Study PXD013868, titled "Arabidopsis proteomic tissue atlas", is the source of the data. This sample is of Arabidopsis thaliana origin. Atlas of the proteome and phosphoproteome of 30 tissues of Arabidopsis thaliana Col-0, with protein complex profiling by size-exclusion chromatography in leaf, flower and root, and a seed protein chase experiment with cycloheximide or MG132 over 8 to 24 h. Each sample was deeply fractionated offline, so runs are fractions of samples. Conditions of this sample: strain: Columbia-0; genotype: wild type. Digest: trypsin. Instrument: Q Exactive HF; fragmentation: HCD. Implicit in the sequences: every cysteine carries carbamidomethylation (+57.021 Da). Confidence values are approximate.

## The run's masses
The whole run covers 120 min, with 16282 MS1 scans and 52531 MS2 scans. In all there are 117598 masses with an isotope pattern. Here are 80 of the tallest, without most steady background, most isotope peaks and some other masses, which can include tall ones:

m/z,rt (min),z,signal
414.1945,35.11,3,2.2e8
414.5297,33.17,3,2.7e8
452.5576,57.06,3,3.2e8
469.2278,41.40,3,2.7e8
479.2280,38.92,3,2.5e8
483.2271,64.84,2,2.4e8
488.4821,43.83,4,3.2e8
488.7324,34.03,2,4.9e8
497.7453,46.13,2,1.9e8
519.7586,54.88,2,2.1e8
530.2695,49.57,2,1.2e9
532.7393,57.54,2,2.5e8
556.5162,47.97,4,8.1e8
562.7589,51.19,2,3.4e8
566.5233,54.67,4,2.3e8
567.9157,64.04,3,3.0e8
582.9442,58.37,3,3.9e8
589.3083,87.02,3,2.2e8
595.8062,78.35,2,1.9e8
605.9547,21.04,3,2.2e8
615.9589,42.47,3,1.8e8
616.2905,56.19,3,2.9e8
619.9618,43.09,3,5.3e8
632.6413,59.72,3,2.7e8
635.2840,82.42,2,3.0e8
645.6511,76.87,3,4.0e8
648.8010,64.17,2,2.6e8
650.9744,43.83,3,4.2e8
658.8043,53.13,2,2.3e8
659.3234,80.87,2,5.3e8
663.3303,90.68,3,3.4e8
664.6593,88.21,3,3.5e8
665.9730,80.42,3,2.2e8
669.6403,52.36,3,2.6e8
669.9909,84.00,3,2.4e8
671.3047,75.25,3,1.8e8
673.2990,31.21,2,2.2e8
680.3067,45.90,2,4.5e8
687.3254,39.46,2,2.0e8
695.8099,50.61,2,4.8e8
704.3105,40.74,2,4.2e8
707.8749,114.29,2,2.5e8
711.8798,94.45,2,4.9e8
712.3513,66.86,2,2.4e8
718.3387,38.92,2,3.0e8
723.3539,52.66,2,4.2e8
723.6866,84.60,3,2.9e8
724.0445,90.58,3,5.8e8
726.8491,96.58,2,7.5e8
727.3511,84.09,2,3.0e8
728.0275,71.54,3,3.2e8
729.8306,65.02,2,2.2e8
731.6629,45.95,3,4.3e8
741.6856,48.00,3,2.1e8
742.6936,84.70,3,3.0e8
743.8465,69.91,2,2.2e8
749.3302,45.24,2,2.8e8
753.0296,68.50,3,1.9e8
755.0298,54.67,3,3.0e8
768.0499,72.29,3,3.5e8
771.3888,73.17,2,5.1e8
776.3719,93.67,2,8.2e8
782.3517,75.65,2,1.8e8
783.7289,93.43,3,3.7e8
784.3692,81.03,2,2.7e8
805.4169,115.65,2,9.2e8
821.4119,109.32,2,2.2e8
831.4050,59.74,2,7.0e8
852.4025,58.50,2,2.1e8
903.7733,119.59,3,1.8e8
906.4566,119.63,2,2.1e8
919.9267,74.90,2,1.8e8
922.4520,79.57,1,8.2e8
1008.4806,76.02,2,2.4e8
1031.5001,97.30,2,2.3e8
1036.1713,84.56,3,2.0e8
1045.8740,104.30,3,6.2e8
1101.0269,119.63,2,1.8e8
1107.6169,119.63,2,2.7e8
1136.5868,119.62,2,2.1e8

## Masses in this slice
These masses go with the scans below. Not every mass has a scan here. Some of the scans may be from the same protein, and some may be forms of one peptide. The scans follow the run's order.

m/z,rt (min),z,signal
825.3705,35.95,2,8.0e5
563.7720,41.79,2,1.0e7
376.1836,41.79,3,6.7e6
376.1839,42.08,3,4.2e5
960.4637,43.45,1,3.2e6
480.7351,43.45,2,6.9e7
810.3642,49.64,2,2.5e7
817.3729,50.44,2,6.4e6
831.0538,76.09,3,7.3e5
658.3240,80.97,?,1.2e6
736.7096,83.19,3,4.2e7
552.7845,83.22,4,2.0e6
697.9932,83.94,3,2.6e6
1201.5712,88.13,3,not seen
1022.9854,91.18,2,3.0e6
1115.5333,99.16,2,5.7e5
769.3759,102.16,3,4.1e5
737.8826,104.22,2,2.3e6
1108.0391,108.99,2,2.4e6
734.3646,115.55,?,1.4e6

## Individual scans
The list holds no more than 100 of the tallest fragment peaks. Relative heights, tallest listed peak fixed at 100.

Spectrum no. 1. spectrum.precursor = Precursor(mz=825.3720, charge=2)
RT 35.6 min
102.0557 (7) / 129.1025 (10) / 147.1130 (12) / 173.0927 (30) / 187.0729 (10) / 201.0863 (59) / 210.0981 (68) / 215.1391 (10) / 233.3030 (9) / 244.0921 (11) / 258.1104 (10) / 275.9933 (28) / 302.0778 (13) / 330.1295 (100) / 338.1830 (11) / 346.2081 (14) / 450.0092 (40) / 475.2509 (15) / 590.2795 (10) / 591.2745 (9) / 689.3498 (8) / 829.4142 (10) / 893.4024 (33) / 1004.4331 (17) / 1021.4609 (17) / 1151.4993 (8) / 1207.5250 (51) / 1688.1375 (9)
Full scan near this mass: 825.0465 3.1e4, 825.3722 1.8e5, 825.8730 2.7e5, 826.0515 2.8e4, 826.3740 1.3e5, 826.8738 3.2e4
Leading candidate: AEELGEQGM(+15.99)VDEAQK (very high, 99%)
Peak assignments: b3 = 330.1295, b2 = 201.0863, y11 = 1207.5250, y8 = 893.4024, a2 = 173.0927, y9 = 1021.4609, y9-NH3 = 1004.4331, y4 = 475.2509, y3 = 346.2081, y1 = 147.1130, int GE = 187.0729, int EQ = 258.1104, y1-H2O = 129.1025, y5 = 590.2795, y6 = 689.3498, immonium E = 102.0557

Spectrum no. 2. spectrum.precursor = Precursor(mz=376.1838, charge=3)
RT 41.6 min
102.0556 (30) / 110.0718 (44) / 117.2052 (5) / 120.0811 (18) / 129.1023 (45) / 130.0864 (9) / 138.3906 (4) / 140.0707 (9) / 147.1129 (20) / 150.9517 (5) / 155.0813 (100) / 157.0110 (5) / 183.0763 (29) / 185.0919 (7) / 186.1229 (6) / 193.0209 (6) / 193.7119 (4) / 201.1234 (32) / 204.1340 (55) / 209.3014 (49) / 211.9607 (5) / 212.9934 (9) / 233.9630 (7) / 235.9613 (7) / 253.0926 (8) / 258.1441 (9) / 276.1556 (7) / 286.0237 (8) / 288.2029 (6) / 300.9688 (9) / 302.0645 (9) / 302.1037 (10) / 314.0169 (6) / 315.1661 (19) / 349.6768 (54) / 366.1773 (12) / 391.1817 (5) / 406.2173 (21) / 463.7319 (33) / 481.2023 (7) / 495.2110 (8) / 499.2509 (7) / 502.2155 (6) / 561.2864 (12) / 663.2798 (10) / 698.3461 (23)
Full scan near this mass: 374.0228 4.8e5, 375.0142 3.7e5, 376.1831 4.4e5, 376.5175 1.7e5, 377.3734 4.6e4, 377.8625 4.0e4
Leading candidate: EADIHDLEGK (low, 50%); else EADLHDLEGK (low, 50%)
The I/L forms fit the peaks equally well.
Peak assignments for the leading candidate: y2 = 204.1340, y6++ = 349.6768, y1-H2O = 129.1023, immonium H = 110.0718, y8++ = 463.7319, a1 = 102.0556, b2-H2O = 183.0763, y6 = 698.3461, y7++ = 406.2173, y1 = 147.1129, y3-H2O = 315.1661, int DIH = 366.1773, y5 = 561.2864, y1-NH3 = 130.0864, int HD = 253.0926, int DIHD = 481.2023, y9++ = 499.2509, y2-H2O = 186.1229

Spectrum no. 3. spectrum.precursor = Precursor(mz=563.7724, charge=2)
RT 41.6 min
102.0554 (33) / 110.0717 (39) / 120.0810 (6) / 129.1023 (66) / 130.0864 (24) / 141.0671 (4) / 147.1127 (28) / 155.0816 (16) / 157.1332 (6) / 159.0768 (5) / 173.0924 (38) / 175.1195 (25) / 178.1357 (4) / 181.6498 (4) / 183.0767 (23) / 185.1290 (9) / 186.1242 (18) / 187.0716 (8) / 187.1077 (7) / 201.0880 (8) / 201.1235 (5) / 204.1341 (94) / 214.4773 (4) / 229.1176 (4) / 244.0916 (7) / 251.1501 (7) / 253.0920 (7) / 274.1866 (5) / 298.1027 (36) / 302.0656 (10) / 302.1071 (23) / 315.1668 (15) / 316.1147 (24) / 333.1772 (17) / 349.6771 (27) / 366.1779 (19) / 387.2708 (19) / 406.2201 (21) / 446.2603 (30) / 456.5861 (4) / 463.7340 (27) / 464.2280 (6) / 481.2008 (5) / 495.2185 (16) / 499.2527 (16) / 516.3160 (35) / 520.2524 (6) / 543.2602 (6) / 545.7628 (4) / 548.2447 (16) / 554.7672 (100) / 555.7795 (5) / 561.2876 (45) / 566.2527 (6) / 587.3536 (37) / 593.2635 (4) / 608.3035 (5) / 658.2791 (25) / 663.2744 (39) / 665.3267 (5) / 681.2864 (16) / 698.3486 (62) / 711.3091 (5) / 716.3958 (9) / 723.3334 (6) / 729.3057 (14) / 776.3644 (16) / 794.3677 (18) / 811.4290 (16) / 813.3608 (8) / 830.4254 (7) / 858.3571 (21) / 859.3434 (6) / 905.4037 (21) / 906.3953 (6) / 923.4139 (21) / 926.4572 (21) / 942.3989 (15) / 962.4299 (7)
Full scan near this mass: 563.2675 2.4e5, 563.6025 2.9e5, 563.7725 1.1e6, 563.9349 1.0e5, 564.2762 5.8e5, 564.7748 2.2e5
Leading candidate: EADIHDLEGK (low, 50%); else EADLHDLEGK (low, 50%)
The I/L forms fit the peaks equally well.
Peak assignments for the leading candidate: parent-H2O++ = 554.7672, y2 = 204.1341, y1-H2O = 129.1023, y6 = 698.3486, y5 = 561.2876, b6-H2O = 663.2744, immonium H = 110.0717, a2 = 173.0924, b3-H2O = 298.1027, a1 = 102.0554, y4 = 446.2603, y1 = 147.1127, y6++ = 349.6771, y8++ = 463.7340, y1-NH3 = 130.0864, b3 = 316.1147, b2-H2O = 183.0767, y7++ = 406.2201, y8 = 926.4572, b8-H2O = 905.4037, b8 = 923.4139, int DIH = 366.1779, y2-H2O = 186.1242, b7 = 794.3677, y3 = 333.1772, b6 = 681.2864, b5-H2O = 548.2447, int HDLE = 495.2185, b7-H2O = 776.3644, y7 = 811.4290, y9++ = 499.2527, y3-H2O = 315.1668, b2 = 201.0880, int AD = 187.0716, b9-H2O = 962.4299, y2-NH3 = 187.1077, int IH = 251.1501, int HD = 253.0920, b5 = 566.2527, int AD-CO = 159.0768, int DIHD = 481.2008, int DI-CO = 201.1235, int DI = 229.1176

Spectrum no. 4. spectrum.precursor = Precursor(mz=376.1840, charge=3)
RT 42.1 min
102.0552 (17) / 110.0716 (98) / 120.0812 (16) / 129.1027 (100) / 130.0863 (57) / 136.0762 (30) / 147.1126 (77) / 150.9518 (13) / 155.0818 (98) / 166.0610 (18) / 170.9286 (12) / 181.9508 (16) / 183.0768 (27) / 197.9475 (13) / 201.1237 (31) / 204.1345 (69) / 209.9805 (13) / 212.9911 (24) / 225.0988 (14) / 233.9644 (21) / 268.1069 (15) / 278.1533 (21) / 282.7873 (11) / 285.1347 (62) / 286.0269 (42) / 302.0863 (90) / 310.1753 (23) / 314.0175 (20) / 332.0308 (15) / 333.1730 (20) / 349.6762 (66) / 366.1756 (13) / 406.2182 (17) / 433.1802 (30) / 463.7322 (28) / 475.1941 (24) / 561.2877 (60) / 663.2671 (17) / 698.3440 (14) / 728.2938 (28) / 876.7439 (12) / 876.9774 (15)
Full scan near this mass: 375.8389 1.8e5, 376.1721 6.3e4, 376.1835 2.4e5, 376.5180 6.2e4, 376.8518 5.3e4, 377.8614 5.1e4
Leading candidate: EADIHDLEGK (low, 50%); else EADLHDLEGK (low, 50%)
The I/L forms fit the peaks equally well.
Peak assignments for the leading candidate: y1-H2O = 129.1027, immonium H = 110.0716, y1 = 147.1126, y2 = 204.1345, y6++ = 349.6762, y5 = 561.2877, y1-NH3 = 130.0863, y8++ = 463.7322, b2-H2O = 183.0768, y3 = 333.1730, a1 = 102.0552, y7++ = 406.2182, b6-H2O = 663.2671, y6 = 698.3440, int DIH = 366.1756

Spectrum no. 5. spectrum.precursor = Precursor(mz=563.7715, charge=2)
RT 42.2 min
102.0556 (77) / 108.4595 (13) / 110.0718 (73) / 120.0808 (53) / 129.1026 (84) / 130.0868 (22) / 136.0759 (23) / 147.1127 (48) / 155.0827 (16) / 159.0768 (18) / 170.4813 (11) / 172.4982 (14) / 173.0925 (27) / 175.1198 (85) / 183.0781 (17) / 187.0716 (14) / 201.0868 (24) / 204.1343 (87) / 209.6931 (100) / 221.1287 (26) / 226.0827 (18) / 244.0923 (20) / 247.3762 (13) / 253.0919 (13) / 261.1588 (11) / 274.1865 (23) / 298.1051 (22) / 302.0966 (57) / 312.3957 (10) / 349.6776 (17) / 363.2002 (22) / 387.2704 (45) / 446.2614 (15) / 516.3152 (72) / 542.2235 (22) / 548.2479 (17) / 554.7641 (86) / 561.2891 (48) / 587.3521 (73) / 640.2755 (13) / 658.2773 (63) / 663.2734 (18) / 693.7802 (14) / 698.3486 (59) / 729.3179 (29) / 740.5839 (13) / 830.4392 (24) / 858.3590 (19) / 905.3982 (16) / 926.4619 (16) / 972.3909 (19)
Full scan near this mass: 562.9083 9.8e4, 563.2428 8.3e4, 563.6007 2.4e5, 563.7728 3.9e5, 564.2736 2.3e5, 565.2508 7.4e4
Leading candidate: EADIHDLEGK (low, 50%); else EADLHDLEGK (low, 50%)
The I/L forms fit the peaks equally well.
Peak assignments for the leading candidate: y2 = 204.1343, parent-H2O++ = 554.7641, y1-H2O = 129.1026, a1 = 102.0556, immonium H = 110.0718, y6 = 698.3486, y1 = 147.1127, y5 = 561.2891, a2 = 173.0925, b2 = 201.0868, b3-H2O = 298.1051, y1-NH3 = 130.0868, b6-H2O = 663.2734, b2-H2O = 183.0781, y6++ = 349.6776, b5-H2O = 548.2479, y8 = 926.4619, b8-H2O = 905.3982, y4 = 446.2614

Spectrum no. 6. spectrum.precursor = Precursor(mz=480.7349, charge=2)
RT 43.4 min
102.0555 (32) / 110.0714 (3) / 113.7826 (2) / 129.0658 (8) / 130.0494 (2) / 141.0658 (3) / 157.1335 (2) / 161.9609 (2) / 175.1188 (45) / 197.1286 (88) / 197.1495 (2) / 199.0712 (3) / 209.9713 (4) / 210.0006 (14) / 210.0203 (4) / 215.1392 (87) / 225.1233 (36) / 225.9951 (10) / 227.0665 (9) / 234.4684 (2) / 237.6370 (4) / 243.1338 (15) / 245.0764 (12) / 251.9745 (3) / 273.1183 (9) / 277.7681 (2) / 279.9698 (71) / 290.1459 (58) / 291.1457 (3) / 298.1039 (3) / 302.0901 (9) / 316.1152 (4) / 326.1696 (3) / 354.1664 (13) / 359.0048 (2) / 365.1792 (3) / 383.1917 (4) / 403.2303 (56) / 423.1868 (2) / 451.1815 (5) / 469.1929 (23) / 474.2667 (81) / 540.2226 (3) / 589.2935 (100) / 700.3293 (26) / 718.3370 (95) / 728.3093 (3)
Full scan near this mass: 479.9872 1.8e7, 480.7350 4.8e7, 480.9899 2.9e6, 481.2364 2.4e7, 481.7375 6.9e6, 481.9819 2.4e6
Leading candidate: ELEDAIDR (very high, 99%)
Peak assignments: y5 = 589.2935, y6 = 718.3370, a2 = 215.1392, y4 = 474.2667, y2 = 290.1459, y3 = 403.2303, y1 = 175.1188, b2-H2O = 225.1233, a1 = 102.0555, y6-H2O = 700.3293, b4-H2O = 469.1929, b2 = 243.1338, b3-H2O = 354.1664, int ED = 245.0764, y2-NH3 = 273.1183, int ED-H2O = 227.0665, y4++ = 237.6370, int EDA = 316.1152, int EDA-H2O = 298.1039

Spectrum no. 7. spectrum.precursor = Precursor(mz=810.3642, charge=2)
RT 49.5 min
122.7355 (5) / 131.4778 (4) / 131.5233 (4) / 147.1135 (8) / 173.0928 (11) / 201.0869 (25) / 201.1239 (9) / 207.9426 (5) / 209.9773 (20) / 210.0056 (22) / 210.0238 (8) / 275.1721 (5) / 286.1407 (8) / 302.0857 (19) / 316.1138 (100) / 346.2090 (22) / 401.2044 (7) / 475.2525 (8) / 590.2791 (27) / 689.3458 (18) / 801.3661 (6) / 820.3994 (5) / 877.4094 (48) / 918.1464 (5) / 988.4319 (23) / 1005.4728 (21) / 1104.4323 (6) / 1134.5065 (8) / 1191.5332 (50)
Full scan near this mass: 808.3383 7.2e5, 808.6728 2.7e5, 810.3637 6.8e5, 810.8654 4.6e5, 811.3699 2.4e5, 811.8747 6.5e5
Leading candidate: AEDLGEQGMVDEAQK (very high, 99%)
Peak assignments: b3 = 316.1138, y11 = 1191.5332, y8 = 877.4094, y5 = 590.2791, b2 = 201.0869, y9-NH3 = 988.4319, y3 = 346.2090, y9 = 1005.4728, y6 = 689.3458, a2 = 173.0928, y10 = 1134.5065, y4 = 475.2525, int DLG = 286.1407, y1 = 147.1135, parent-H2O++ = 801.3661, y7 = 820.3994, y2 = 275.1721

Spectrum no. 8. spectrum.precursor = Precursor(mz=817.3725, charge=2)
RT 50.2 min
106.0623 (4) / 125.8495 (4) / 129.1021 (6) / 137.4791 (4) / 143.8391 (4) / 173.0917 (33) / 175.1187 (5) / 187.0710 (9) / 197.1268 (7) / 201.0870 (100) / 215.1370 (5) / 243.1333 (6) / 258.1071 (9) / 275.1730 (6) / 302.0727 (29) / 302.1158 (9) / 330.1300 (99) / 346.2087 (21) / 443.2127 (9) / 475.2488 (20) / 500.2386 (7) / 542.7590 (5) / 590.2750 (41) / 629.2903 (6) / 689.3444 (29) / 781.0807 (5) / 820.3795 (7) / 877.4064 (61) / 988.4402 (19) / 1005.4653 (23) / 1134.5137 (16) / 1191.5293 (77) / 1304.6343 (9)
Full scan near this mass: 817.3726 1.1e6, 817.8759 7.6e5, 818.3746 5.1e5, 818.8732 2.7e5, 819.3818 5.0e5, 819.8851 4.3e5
Relative to scan 1, this peptide measures about 16.00 Da lighter. Recurring here: scan 1's b2, b3, y3, y4, y5 and y6. Shifted by that mass: scan 1's y8 to 877.4064, y9 to 1005.4653, y11 to 1191.5293.
Leading candidate: AEELGEQGMVDEAQK (very high, 99%)
Peak assignments: b2 = 201.0870, b3 = 330.1300, y11 = 1191.5293, y8 = 877.4064, y5 = 590.2750, a2 = 173.0917, y6 = 689.3444, y9 = 1005.4653, y3 = 346.2087, y4 = 475.2488, y9-NH3 = 988.4402, y10 = 1134.5137, int GE = 187.0710, int EQ = 258.1071, b4 = 443.2127, y12 = 1304.6343, b5 = 500.2386, y7 = 820.3795, y2 = 275.1730, y1-H2O = 129.1021, int EL = 243.1333, int EL-CO = 215.1370

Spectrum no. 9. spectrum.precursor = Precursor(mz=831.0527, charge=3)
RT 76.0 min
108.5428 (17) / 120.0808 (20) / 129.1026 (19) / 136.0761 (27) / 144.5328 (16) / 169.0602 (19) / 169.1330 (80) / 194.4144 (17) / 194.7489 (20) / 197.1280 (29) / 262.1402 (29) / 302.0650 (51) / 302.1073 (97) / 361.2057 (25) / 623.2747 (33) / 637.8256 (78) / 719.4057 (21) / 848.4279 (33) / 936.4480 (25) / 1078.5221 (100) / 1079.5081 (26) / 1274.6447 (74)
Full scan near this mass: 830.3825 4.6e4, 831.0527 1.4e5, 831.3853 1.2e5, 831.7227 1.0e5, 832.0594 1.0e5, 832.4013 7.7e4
Leading candidate: ETRNDDAGEEVLKNYHVEEDK picked at isotope +1 (low, 55%)
Peak assignments: y10++ = 637.8256, y10 = 1274.6447, y2 = 262.1402, immonium Y = 136.0761, b16++ = 936.4480, y1-H2O = 129.1026

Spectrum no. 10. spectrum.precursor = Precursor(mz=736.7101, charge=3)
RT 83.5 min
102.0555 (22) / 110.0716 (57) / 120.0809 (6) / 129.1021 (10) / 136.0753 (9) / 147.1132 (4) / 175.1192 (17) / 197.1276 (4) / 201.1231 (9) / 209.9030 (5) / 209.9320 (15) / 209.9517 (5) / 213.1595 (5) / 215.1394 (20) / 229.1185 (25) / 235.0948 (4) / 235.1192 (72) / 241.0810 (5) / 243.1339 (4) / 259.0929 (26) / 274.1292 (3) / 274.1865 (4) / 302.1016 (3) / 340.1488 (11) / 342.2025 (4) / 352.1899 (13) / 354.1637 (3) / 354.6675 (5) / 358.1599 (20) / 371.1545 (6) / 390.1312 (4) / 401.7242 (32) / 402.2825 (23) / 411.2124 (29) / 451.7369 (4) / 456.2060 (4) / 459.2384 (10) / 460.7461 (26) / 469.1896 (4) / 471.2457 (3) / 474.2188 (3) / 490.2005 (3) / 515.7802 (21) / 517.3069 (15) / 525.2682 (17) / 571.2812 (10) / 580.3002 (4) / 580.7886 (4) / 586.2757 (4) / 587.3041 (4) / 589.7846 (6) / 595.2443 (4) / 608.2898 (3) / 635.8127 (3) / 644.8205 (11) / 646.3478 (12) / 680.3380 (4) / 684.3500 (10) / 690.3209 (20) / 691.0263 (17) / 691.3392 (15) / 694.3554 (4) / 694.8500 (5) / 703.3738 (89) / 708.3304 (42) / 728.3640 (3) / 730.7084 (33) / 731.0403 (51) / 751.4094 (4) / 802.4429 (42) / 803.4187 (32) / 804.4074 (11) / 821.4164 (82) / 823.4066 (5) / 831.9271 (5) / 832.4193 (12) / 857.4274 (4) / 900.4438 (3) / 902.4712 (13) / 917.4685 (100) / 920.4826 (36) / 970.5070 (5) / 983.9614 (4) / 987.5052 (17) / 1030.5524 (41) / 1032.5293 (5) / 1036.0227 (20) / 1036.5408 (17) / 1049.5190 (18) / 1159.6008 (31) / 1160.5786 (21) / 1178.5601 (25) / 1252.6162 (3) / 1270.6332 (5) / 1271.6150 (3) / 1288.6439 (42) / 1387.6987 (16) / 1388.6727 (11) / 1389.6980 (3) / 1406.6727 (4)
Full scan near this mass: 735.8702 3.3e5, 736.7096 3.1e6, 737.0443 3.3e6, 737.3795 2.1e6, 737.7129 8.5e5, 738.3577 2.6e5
Leading candidate: HPSADSLLVEEIDVGEDKVR (very high, 99%)
Peak assignments: y8 = 917.4685, y6 = 703.3738, b8 = 821.4164, b2 = 235.1192, immonium H = 110.0716, parent-NH3+++ = 731.0403, y7 = 802.4429, y11 = 1288.6439, b7 = 708.3304, y9 = 1030.5524, b9 = 920.4826, parent-H2O+++ = 730.7084, y7++ = 401.7242, y10 = 1159.6008, b8++ = 411.2124, b9++ = 460.7461, int EE = 259.0929, b11 = 1178.5601, int VE = 229.1185, y3 = 402.2825, immonium E = 102.0555, y9++ = 515.7802, b7-H2O = 690.3209, y19++ = 1036.0227, int VEE = 358.1599, int EI-CO = 215.1394, b10 = 1049.5190, y18++ = 987.5052, y1 = 175.1192, b10++ = 525.2682, y19+++ = 691.0263, y12 = 1387.6987, y4 = 517.3069, y6++ = 352.1899, b9-H2O = 902.4712, y5 = 646.3478, y11++ = 644.8205, b13-H2O = 1388.6727, int VEE-H2O = 340.1488, y8++ = 459.2384, int SL = 201.1231, b11++ = 589.7846, int PSAD = 371.1545, y11-H2O = 1270.6332, b7++ = 354.6675, int EE-H2O = 241.0810, int LV = 213.1595, b13 = 1406.6727, y12++ = 694.3554, y2 = 274.1865, b9-H2O++ = 451.7369, y10++ = 580.3002, a7 = 680.3380, b11-H2O++ = 580.7886, int EI = 243.1339, int LVE = 342.2025, b6 = 595.2443, y11-H2O++ = 635.8127, y8-NH3 = 900.4438, int LVEE = 471.2457, b5-H2O = 490.2005, y11-NH3 = 1271.6150

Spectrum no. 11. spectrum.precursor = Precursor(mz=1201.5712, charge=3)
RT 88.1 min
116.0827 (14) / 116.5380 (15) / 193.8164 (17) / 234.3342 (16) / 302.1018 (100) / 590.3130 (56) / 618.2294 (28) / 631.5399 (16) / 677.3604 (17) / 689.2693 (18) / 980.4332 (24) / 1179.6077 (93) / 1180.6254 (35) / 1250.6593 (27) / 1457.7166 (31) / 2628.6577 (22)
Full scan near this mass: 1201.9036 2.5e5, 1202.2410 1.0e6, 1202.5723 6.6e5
Leading candidate: DTTNGEAPENNAQYTTVYVGNLAPEVSQVDLHR (low, 60%)
Peak assignments: y10 = 1179.6077, y10++ = 590.3130, y26++ = 1457.7166, b6 = 618.2294, y11 = 1250.6593, b7 = 689.2693

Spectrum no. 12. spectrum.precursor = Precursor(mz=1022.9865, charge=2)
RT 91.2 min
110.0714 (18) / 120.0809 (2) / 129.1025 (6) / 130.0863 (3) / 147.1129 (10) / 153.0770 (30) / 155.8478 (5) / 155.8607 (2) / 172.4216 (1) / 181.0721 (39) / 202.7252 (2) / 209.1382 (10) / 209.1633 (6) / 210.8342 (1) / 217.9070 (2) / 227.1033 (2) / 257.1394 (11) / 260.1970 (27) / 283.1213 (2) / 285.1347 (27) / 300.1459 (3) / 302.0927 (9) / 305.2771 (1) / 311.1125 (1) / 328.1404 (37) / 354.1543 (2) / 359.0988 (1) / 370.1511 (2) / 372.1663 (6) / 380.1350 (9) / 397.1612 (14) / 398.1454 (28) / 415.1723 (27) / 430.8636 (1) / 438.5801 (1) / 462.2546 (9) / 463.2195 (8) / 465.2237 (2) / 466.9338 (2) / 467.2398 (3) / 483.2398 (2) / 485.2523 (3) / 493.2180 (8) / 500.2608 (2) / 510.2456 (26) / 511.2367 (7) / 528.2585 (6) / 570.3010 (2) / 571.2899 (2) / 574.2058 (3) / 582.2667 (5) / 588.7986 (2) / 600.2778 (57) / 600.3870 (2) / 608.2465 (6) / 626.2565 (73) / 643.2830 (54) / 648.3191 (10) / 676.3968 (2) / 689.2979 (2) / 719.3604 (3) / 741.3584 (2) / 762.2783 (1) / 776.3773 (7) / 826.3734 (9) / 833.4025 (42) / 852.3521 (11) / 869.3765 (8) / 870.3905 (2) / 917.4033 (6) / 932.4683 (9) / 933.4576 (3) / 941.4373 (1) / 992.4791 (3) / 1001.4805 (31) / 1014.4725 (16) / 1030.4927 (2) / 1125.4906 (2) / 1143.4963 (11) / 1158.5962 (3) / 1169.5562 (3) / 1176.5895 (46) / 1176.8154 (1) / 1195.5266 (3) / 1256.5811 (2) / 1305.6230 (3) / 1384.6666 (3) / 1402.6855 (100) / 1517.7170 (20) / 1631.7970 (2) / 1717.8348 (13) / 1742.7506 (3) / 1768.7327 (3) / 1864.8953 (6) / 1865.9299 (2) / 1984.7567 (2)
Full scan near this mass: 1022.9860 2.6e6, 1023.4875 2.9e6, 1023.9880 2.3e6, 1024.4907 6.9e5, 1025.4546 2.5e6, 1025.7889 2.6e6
Leading candidate: (+43.01)-HFSLDPEPFVGGAGESDIK (high, 90%)
Peak assignments: y14 = 1402.6855, b5 = 643.2830, y12 = 1176.5895, y9 = 833.4025, b1 = 181.0721, b2 = 328.1404, a1 = 153.0770, y2 = 260.1970, b3 = 415.1723, b4-H2O = 510.2456, y15 = 1517.7170, immonium H = 110.0714, parent-NH3++ = 1014.4725, b3-H2O = 397.1612, y17 = 1717.8348, y6 = 648.3191, y1 = 147.1129, y4 = 462.2546, y10 = 932.4683, b7 = 869.3765, int FSLD = 463.2195, y8 = 776.3773, y1-H2O = 129.1025, b4 = 528.2585, y18 = 1864.8953, y14-H2O = 1384.6666, y1-NH3 = 130.0863, y7 = 719.3604, y13 = 1305.6230, a2 = 300.1459, y12++ = 588.7986, int PE = 227.1033, immonium F = 120.0809, a4 = 500.2608

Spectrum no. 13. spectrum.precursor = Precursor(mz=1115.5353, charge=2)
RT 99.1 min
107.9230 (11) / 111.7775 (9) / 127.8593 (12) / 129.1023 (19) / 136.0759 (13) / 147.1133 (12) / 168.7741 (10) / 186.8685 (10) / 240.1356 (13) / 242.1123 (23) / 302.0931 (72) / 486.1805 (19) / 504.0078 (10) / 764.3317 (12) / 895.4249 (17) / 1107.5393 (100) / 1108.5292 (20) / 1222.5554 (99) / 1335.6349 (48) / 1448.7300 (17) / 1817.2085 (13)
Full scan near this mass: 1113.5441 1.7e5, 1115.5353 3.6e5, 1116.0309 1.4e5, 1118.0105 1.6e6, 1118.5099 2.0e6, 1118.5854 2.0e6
Leading candidate: VTGM(+15.99)ETFLIDPDSFGSELQK (high, 90%)
Peak assignments: y10 = 1107.5393, y11 = 1222.5554, b12 = 1335.6349, y1-H2O = 129.1023, b8 = 895.4249, y13 = 1448.7300, b3-H2O = 240.1356, y1 = 147.1133, b7-H2O = 764.3317

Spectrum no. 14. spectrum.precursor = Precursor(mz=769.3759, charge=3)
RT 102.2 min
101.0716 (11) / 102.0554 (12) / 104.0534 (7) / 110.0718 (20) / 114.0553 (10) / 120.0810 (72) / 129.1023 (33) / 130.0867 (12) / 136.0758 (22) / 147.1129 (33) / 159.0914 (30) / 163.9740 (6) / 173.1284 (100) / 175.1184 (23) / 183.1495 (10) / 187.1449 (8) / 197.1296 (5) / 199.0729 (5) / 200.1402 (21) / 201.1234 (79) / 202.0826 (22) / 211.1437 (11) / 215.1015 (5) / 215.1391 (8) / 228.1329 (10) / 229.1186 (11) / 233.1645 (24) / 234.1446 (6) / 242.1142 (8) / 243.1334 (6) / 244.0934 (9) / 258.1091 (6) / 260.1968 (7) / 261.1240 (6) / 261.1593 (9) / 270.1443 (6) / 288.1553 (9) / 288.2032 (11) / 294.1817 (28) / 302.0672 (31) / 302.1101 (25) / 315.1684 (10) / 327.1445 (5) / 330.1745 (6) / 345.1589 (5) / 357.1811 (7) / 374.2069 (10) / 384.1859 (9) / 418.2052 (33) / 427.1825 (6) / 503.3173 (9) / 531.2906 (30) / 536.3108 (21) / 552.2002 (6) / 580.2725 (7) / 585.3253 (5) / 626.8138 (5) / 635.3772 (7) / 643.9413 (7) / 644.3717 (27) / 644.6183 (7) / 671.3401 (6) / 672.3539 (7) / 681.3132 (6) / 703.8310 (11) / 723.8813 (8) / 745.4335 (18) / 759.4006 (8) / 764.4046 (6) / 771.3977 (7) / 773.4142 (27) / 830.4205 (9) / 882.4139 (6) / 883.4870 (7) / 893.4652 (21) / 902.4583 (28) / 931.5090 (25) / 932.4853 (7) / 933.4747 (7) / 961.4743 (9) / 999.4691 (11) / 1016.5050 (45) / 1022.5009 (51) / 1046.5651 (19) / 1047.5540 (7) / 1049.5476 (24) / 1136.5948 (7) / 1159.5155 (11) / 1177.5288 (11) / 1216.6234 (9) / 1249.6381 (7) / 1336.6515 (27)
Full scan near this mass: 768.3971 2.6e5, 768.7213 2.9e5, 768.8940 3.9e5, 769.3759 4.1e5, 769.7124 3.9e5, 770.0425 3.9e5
Leading candidate: KVDELSSAMESLNEELLNER (very high, 99%)
Peak assignments: y8 = 1016.5050, y3 = 418.2052, y4 = 531.2906, y7 = 902.4583, y6 = 773.4142, y5 = 644.3717, y1 = 175.1184, immonium E = 102.0554, b11-H2O = 1159.5155, b11 = 1177.5288, b2-NH3 = 211.1437, y8-NH3 = 999.4691, int SLN = 315.1684, b8 = 830.4205, y10 = 1216.6234, b9 = 961.4743, b7 = 759.4006, b6 = 672.3539, a9 = 933.4747, b11-H2O++ = 580.2725, immonium M = 104.0534, b5 = 585.3253
Likely also present: SISNLEEEVFELK [z=2] - y1 = 147.1129, b2 = 201.1234, y2 = 260.1968, b3 = 288.1553, y4 = 536.3108, y5 = 635.3772, y7 = 893.4652, y8 = 1022.5009, y10 = 1249.6381

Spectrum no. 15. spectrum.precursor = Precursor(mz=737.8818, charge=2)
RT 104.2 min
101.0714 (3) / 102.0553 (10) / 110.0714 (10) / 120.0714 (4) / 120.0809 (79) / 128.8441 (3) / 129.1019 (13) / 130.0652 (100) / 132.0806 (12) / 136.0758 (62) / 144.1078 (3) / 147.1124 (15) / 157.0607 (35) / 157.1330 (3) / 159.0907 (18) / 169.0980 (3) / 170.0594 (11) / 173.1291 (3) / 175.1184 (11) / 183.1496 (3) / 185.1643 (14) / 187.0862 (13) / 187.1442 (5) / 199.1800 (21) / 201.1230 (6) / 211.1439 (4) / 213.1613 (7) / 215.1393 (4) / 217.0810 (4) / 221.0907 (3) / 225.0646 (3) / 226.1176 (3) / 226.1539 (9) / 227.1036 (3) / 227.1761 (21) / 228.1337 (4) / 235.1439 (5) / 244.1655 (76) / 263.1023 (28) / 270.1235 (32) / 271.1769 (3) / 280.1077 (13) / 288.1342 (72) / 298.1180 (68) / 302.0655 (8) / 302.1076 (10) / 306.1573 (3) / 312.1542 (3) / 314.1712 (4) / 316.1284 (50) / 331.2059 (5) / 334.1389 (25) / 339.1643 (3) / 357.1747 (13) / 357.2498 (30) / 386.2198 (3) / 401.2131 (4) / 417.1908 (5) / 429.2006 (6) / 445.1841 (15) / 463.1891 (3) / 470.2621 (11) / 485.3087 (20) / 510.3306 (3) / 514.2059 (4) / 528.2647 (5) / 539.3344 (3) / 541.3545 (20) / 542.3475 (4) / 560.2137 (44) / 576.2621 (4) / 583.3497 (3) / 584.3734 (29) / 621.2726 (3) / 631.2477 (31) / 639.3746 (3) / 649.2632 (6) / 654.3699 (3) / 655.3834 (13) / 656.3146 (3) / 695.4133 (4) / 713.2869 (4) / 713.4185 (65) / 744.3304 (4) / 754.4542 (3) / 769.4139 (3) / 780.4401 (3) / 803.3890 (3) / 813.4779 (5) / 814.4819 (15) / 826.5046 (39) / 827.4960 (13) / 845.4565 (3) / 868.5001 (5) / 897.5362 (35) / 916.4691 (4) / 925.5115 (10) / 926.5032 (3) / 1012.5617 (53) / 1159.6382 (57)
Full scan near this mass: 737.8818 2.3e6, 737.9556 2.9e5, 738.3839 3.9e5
Leading candidate: EWFDAIEVQLPK (very high, 99%)
Peak assignments: immonium F = 120.0809, y2 = 244.1655, a2 = 288.1342, b2-H2O = 298.1180, y6 = 713.4185, y10 = 1159.6382, y9 = 1012.5617, b2 = 316.1284, b4-H2O = 560.2137, y7 = 826.5046, y8 = 897.5362, b5-H2O = 631.2477, y3 = 357.2498, y5 = 584.3734, int FD = 263.1023, int FDA = 334.1389, y4 = 485.3087, immonium W = 159.0907, b3-H2O = 445.1841, y1 = 147.1124, y1-H2O = 129.1019, int EVQ = 357.1747, int IEVQ = 470.2621, a1 = 102.0553, y2-H2O = 226.1539, int DAIE = 429.2006, b5 = 649.2632, int VQ = 228.1337, b6-H2O = 744.3304, int LP = 211.1439, int AIE = 314.1712, y6-H2O = 695.4133, b3 = 463.1891, int LP-CO = 183.1496, int EVQ-H2O = 339.1643, immonium Q = 101.0714

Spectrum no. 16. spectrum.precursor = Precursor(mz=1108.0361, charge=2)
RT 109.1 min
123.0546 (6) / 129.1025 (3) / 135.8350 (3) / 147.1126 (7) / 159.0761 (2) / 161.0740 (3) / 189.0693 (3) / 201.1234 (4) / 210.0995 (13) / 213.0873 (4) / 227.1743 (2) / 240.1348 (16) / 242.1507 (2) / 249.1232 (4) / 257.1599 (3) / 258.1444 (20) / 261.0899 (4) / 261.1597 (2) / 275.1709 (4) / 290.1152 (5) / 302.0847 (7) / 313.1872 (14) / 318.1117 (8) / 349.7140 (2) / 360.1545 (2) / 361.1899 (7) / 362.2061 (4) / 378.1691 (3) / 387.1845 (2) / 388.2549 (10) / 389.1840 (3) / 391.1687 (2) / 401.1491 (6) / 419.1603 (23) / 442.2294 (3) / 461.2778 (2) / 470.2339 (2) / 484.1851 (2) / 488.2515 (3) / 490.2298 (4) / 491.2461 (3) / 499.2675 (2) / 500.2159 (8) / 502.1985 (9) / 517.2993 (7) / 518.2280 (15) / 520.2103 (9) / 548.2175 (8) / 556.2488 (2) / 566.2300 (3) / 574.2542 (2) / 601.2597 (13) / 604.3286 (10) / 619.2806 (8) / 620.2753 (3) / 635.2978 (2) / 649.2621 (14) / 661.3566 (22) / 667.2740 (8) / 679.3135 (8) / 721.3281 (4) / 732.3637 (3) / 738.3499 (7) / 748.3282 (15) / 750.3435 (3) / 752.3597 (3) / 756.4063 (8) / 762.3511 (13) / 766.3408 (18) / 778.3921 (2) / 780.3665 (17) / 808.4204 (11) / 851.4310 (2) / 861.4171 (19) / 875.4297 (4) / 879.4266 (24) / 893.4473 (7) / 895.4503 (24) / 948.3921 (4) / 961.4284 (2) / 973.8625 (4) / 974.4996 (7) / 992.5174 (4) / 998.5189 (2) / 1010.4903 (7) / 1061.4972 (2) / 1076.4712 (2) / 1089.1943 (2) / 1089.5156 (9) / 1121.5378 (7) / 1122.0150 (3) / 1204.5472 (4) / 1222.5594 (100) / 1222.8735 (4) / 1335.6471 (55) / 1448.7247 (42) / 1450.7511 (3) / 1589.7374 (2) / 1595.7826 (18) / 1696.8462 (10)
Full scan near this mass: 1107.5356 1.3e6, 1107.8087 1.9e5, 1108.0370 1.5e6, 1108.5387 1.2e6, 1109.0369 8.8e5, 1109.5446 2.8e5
Leading candidate: VTGMETFLIDPDSFGSELQK picked at isotope +1 (very high, 99%)
Peak assignments: y11 = 1222.5594, y12 = 1335.6471, y13 = 1448.7247, b8 = 879.4266, y8 = 895.4503, int TGME = 419.1603, y6 = 661.3566, b3 = 258.1444, b8-H2O = 861.4171, y14 = 1595.7826, b7 = 766.3408, b3-H2O = 240.1348, b5 = 518.2280, b7-H2O = 748.3282, b6-H2O = 601.2597, y7 = 808.4204, y3 = 388.2549, y5 = 604.3286, y15 = 1696.8462, int GME = 318.1117, b6 = 619.2806, b5-H2O = 500.2159, b9-H2O = 974.4996, y4 = 517.2993, a4 = 361.1899, a7 = 738.3499, y1 = 147.1126, int TGM = 290.1152, a5 = 490.2298, int TFL = 362.2061, b2 = 201.1234, int DP = 213.0873, b9 = 992.5174, y11-H2O = 1204.5472, y2 = 275.1709, int TF = 249.1232, int ME = 261.0899, y2-H2O = 257.1599, b4 = 389.1840, int ETFL = 491.2461, int GM = 189.0693, y1-H2O = 129.1025, int GM-CO = 161.0740, int LQ = 242.1507, a8 = 851.4310, int TG = 159.0761, int FL = 261.1597, int LI = 227.1743, int GSEL = 387.1845

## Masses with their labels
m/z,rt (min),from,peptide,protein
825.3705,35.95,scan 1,AEELGEQGM(+15.99)VDEAQK,hypothetical protein (A0A7G2FBI3)
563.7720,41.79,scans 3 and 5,EADIHDLEGK (I or L uncertain),hypothetical protein (A0A7G2FBI3)
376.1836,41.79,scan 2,EADIHDLEGK (I or L uncertain),hypothetical protein (A0A7G2FBI3)
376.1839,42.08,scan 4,EADIHDLEGK (I or L uncertain),hypothetical protein (A0A7G2FBI3)
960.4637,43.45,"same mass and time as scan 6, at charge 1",ELEDAIDR,hypothetical protein (A0A7G2FBI3)
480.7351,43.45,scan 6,ELEDAIDR,hypothetical protein (A0A7G2FBI3)
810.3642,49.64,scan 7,AEDLGEQGMVDEAQK,a variant or close relative of hypothetical protein (A0A7G2FBI3)
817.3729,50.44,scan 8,AEELGEQGMVDEAQK,hypothetical protein (A0A7G2FBI3)
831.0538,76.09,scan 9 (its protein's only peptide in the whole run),ETRNDDAGEEVLKNYHVEEDK picked at isotope +1 (uncertain),"hypothetical protein (A0A7G2EF08), if the peptide is right (rests on one peptide)"
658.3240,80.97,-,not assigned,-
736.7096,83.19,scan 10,HPSADSLLVEEIDVGEDKVR,"Nucleic acid-binding, OB-fold-like protein (Q93VB0)"
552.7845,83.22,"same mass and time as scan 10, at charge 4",HPSADSLLVEEIDVGEDKVR,"Nucleic acid-binding, OB-fold-like protein (Q93VB0)"
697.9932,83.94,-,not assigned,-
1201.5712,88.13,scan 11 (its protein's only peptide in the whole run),DTTNGEAPENNAQYTTVYVGNLAPEVSQVDLHR (uncertain),"UBP1B, if the peptide is right (rests on one peptide)"
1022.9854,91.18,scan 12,(+43.01)-HFSLDPEPFVGGAGESDIK,"Nucleic acid-binding, OB-fold-like protein (Q93VB0)"
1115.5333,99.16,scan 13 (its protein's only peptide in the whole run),VTGM(+15.99)ETFLIDPDSFGSELQK,hypothetical protein (A0A7G2E6L3) (rests on one peptide)
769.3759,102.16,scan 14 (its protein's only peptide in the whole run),KVDELSSAMESLNEELLNER,MTM2 (rests on one peptide)
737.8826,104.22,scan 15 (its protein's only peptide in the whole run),EWFDAIEVQLPK,hypothetical protein (A0A7G2EF08) (rests on one peptide)
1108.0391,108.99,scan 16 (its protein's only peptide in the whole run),VTGMETFLIDPDSFGSELQK picked at isotope +1,hypothetical protein (A0A7G2E6L3) (rests on one peptide)
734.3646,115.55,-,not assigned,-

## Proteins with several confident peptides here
- Scans 1, 2, 3, 4, 5, 6, 7 and 8: 4 peptides of hypothetical protein (AT9943_LOCUS19392, A0A7G2FBI3) or of its close relatives.
- Scans 10 and 12: 2 peptides of Nucleic acid-binding, OB-fold-like protein (At2g40660, Q93VB0). These scans cover residues 16-34 and 245-264 of its 389 residues.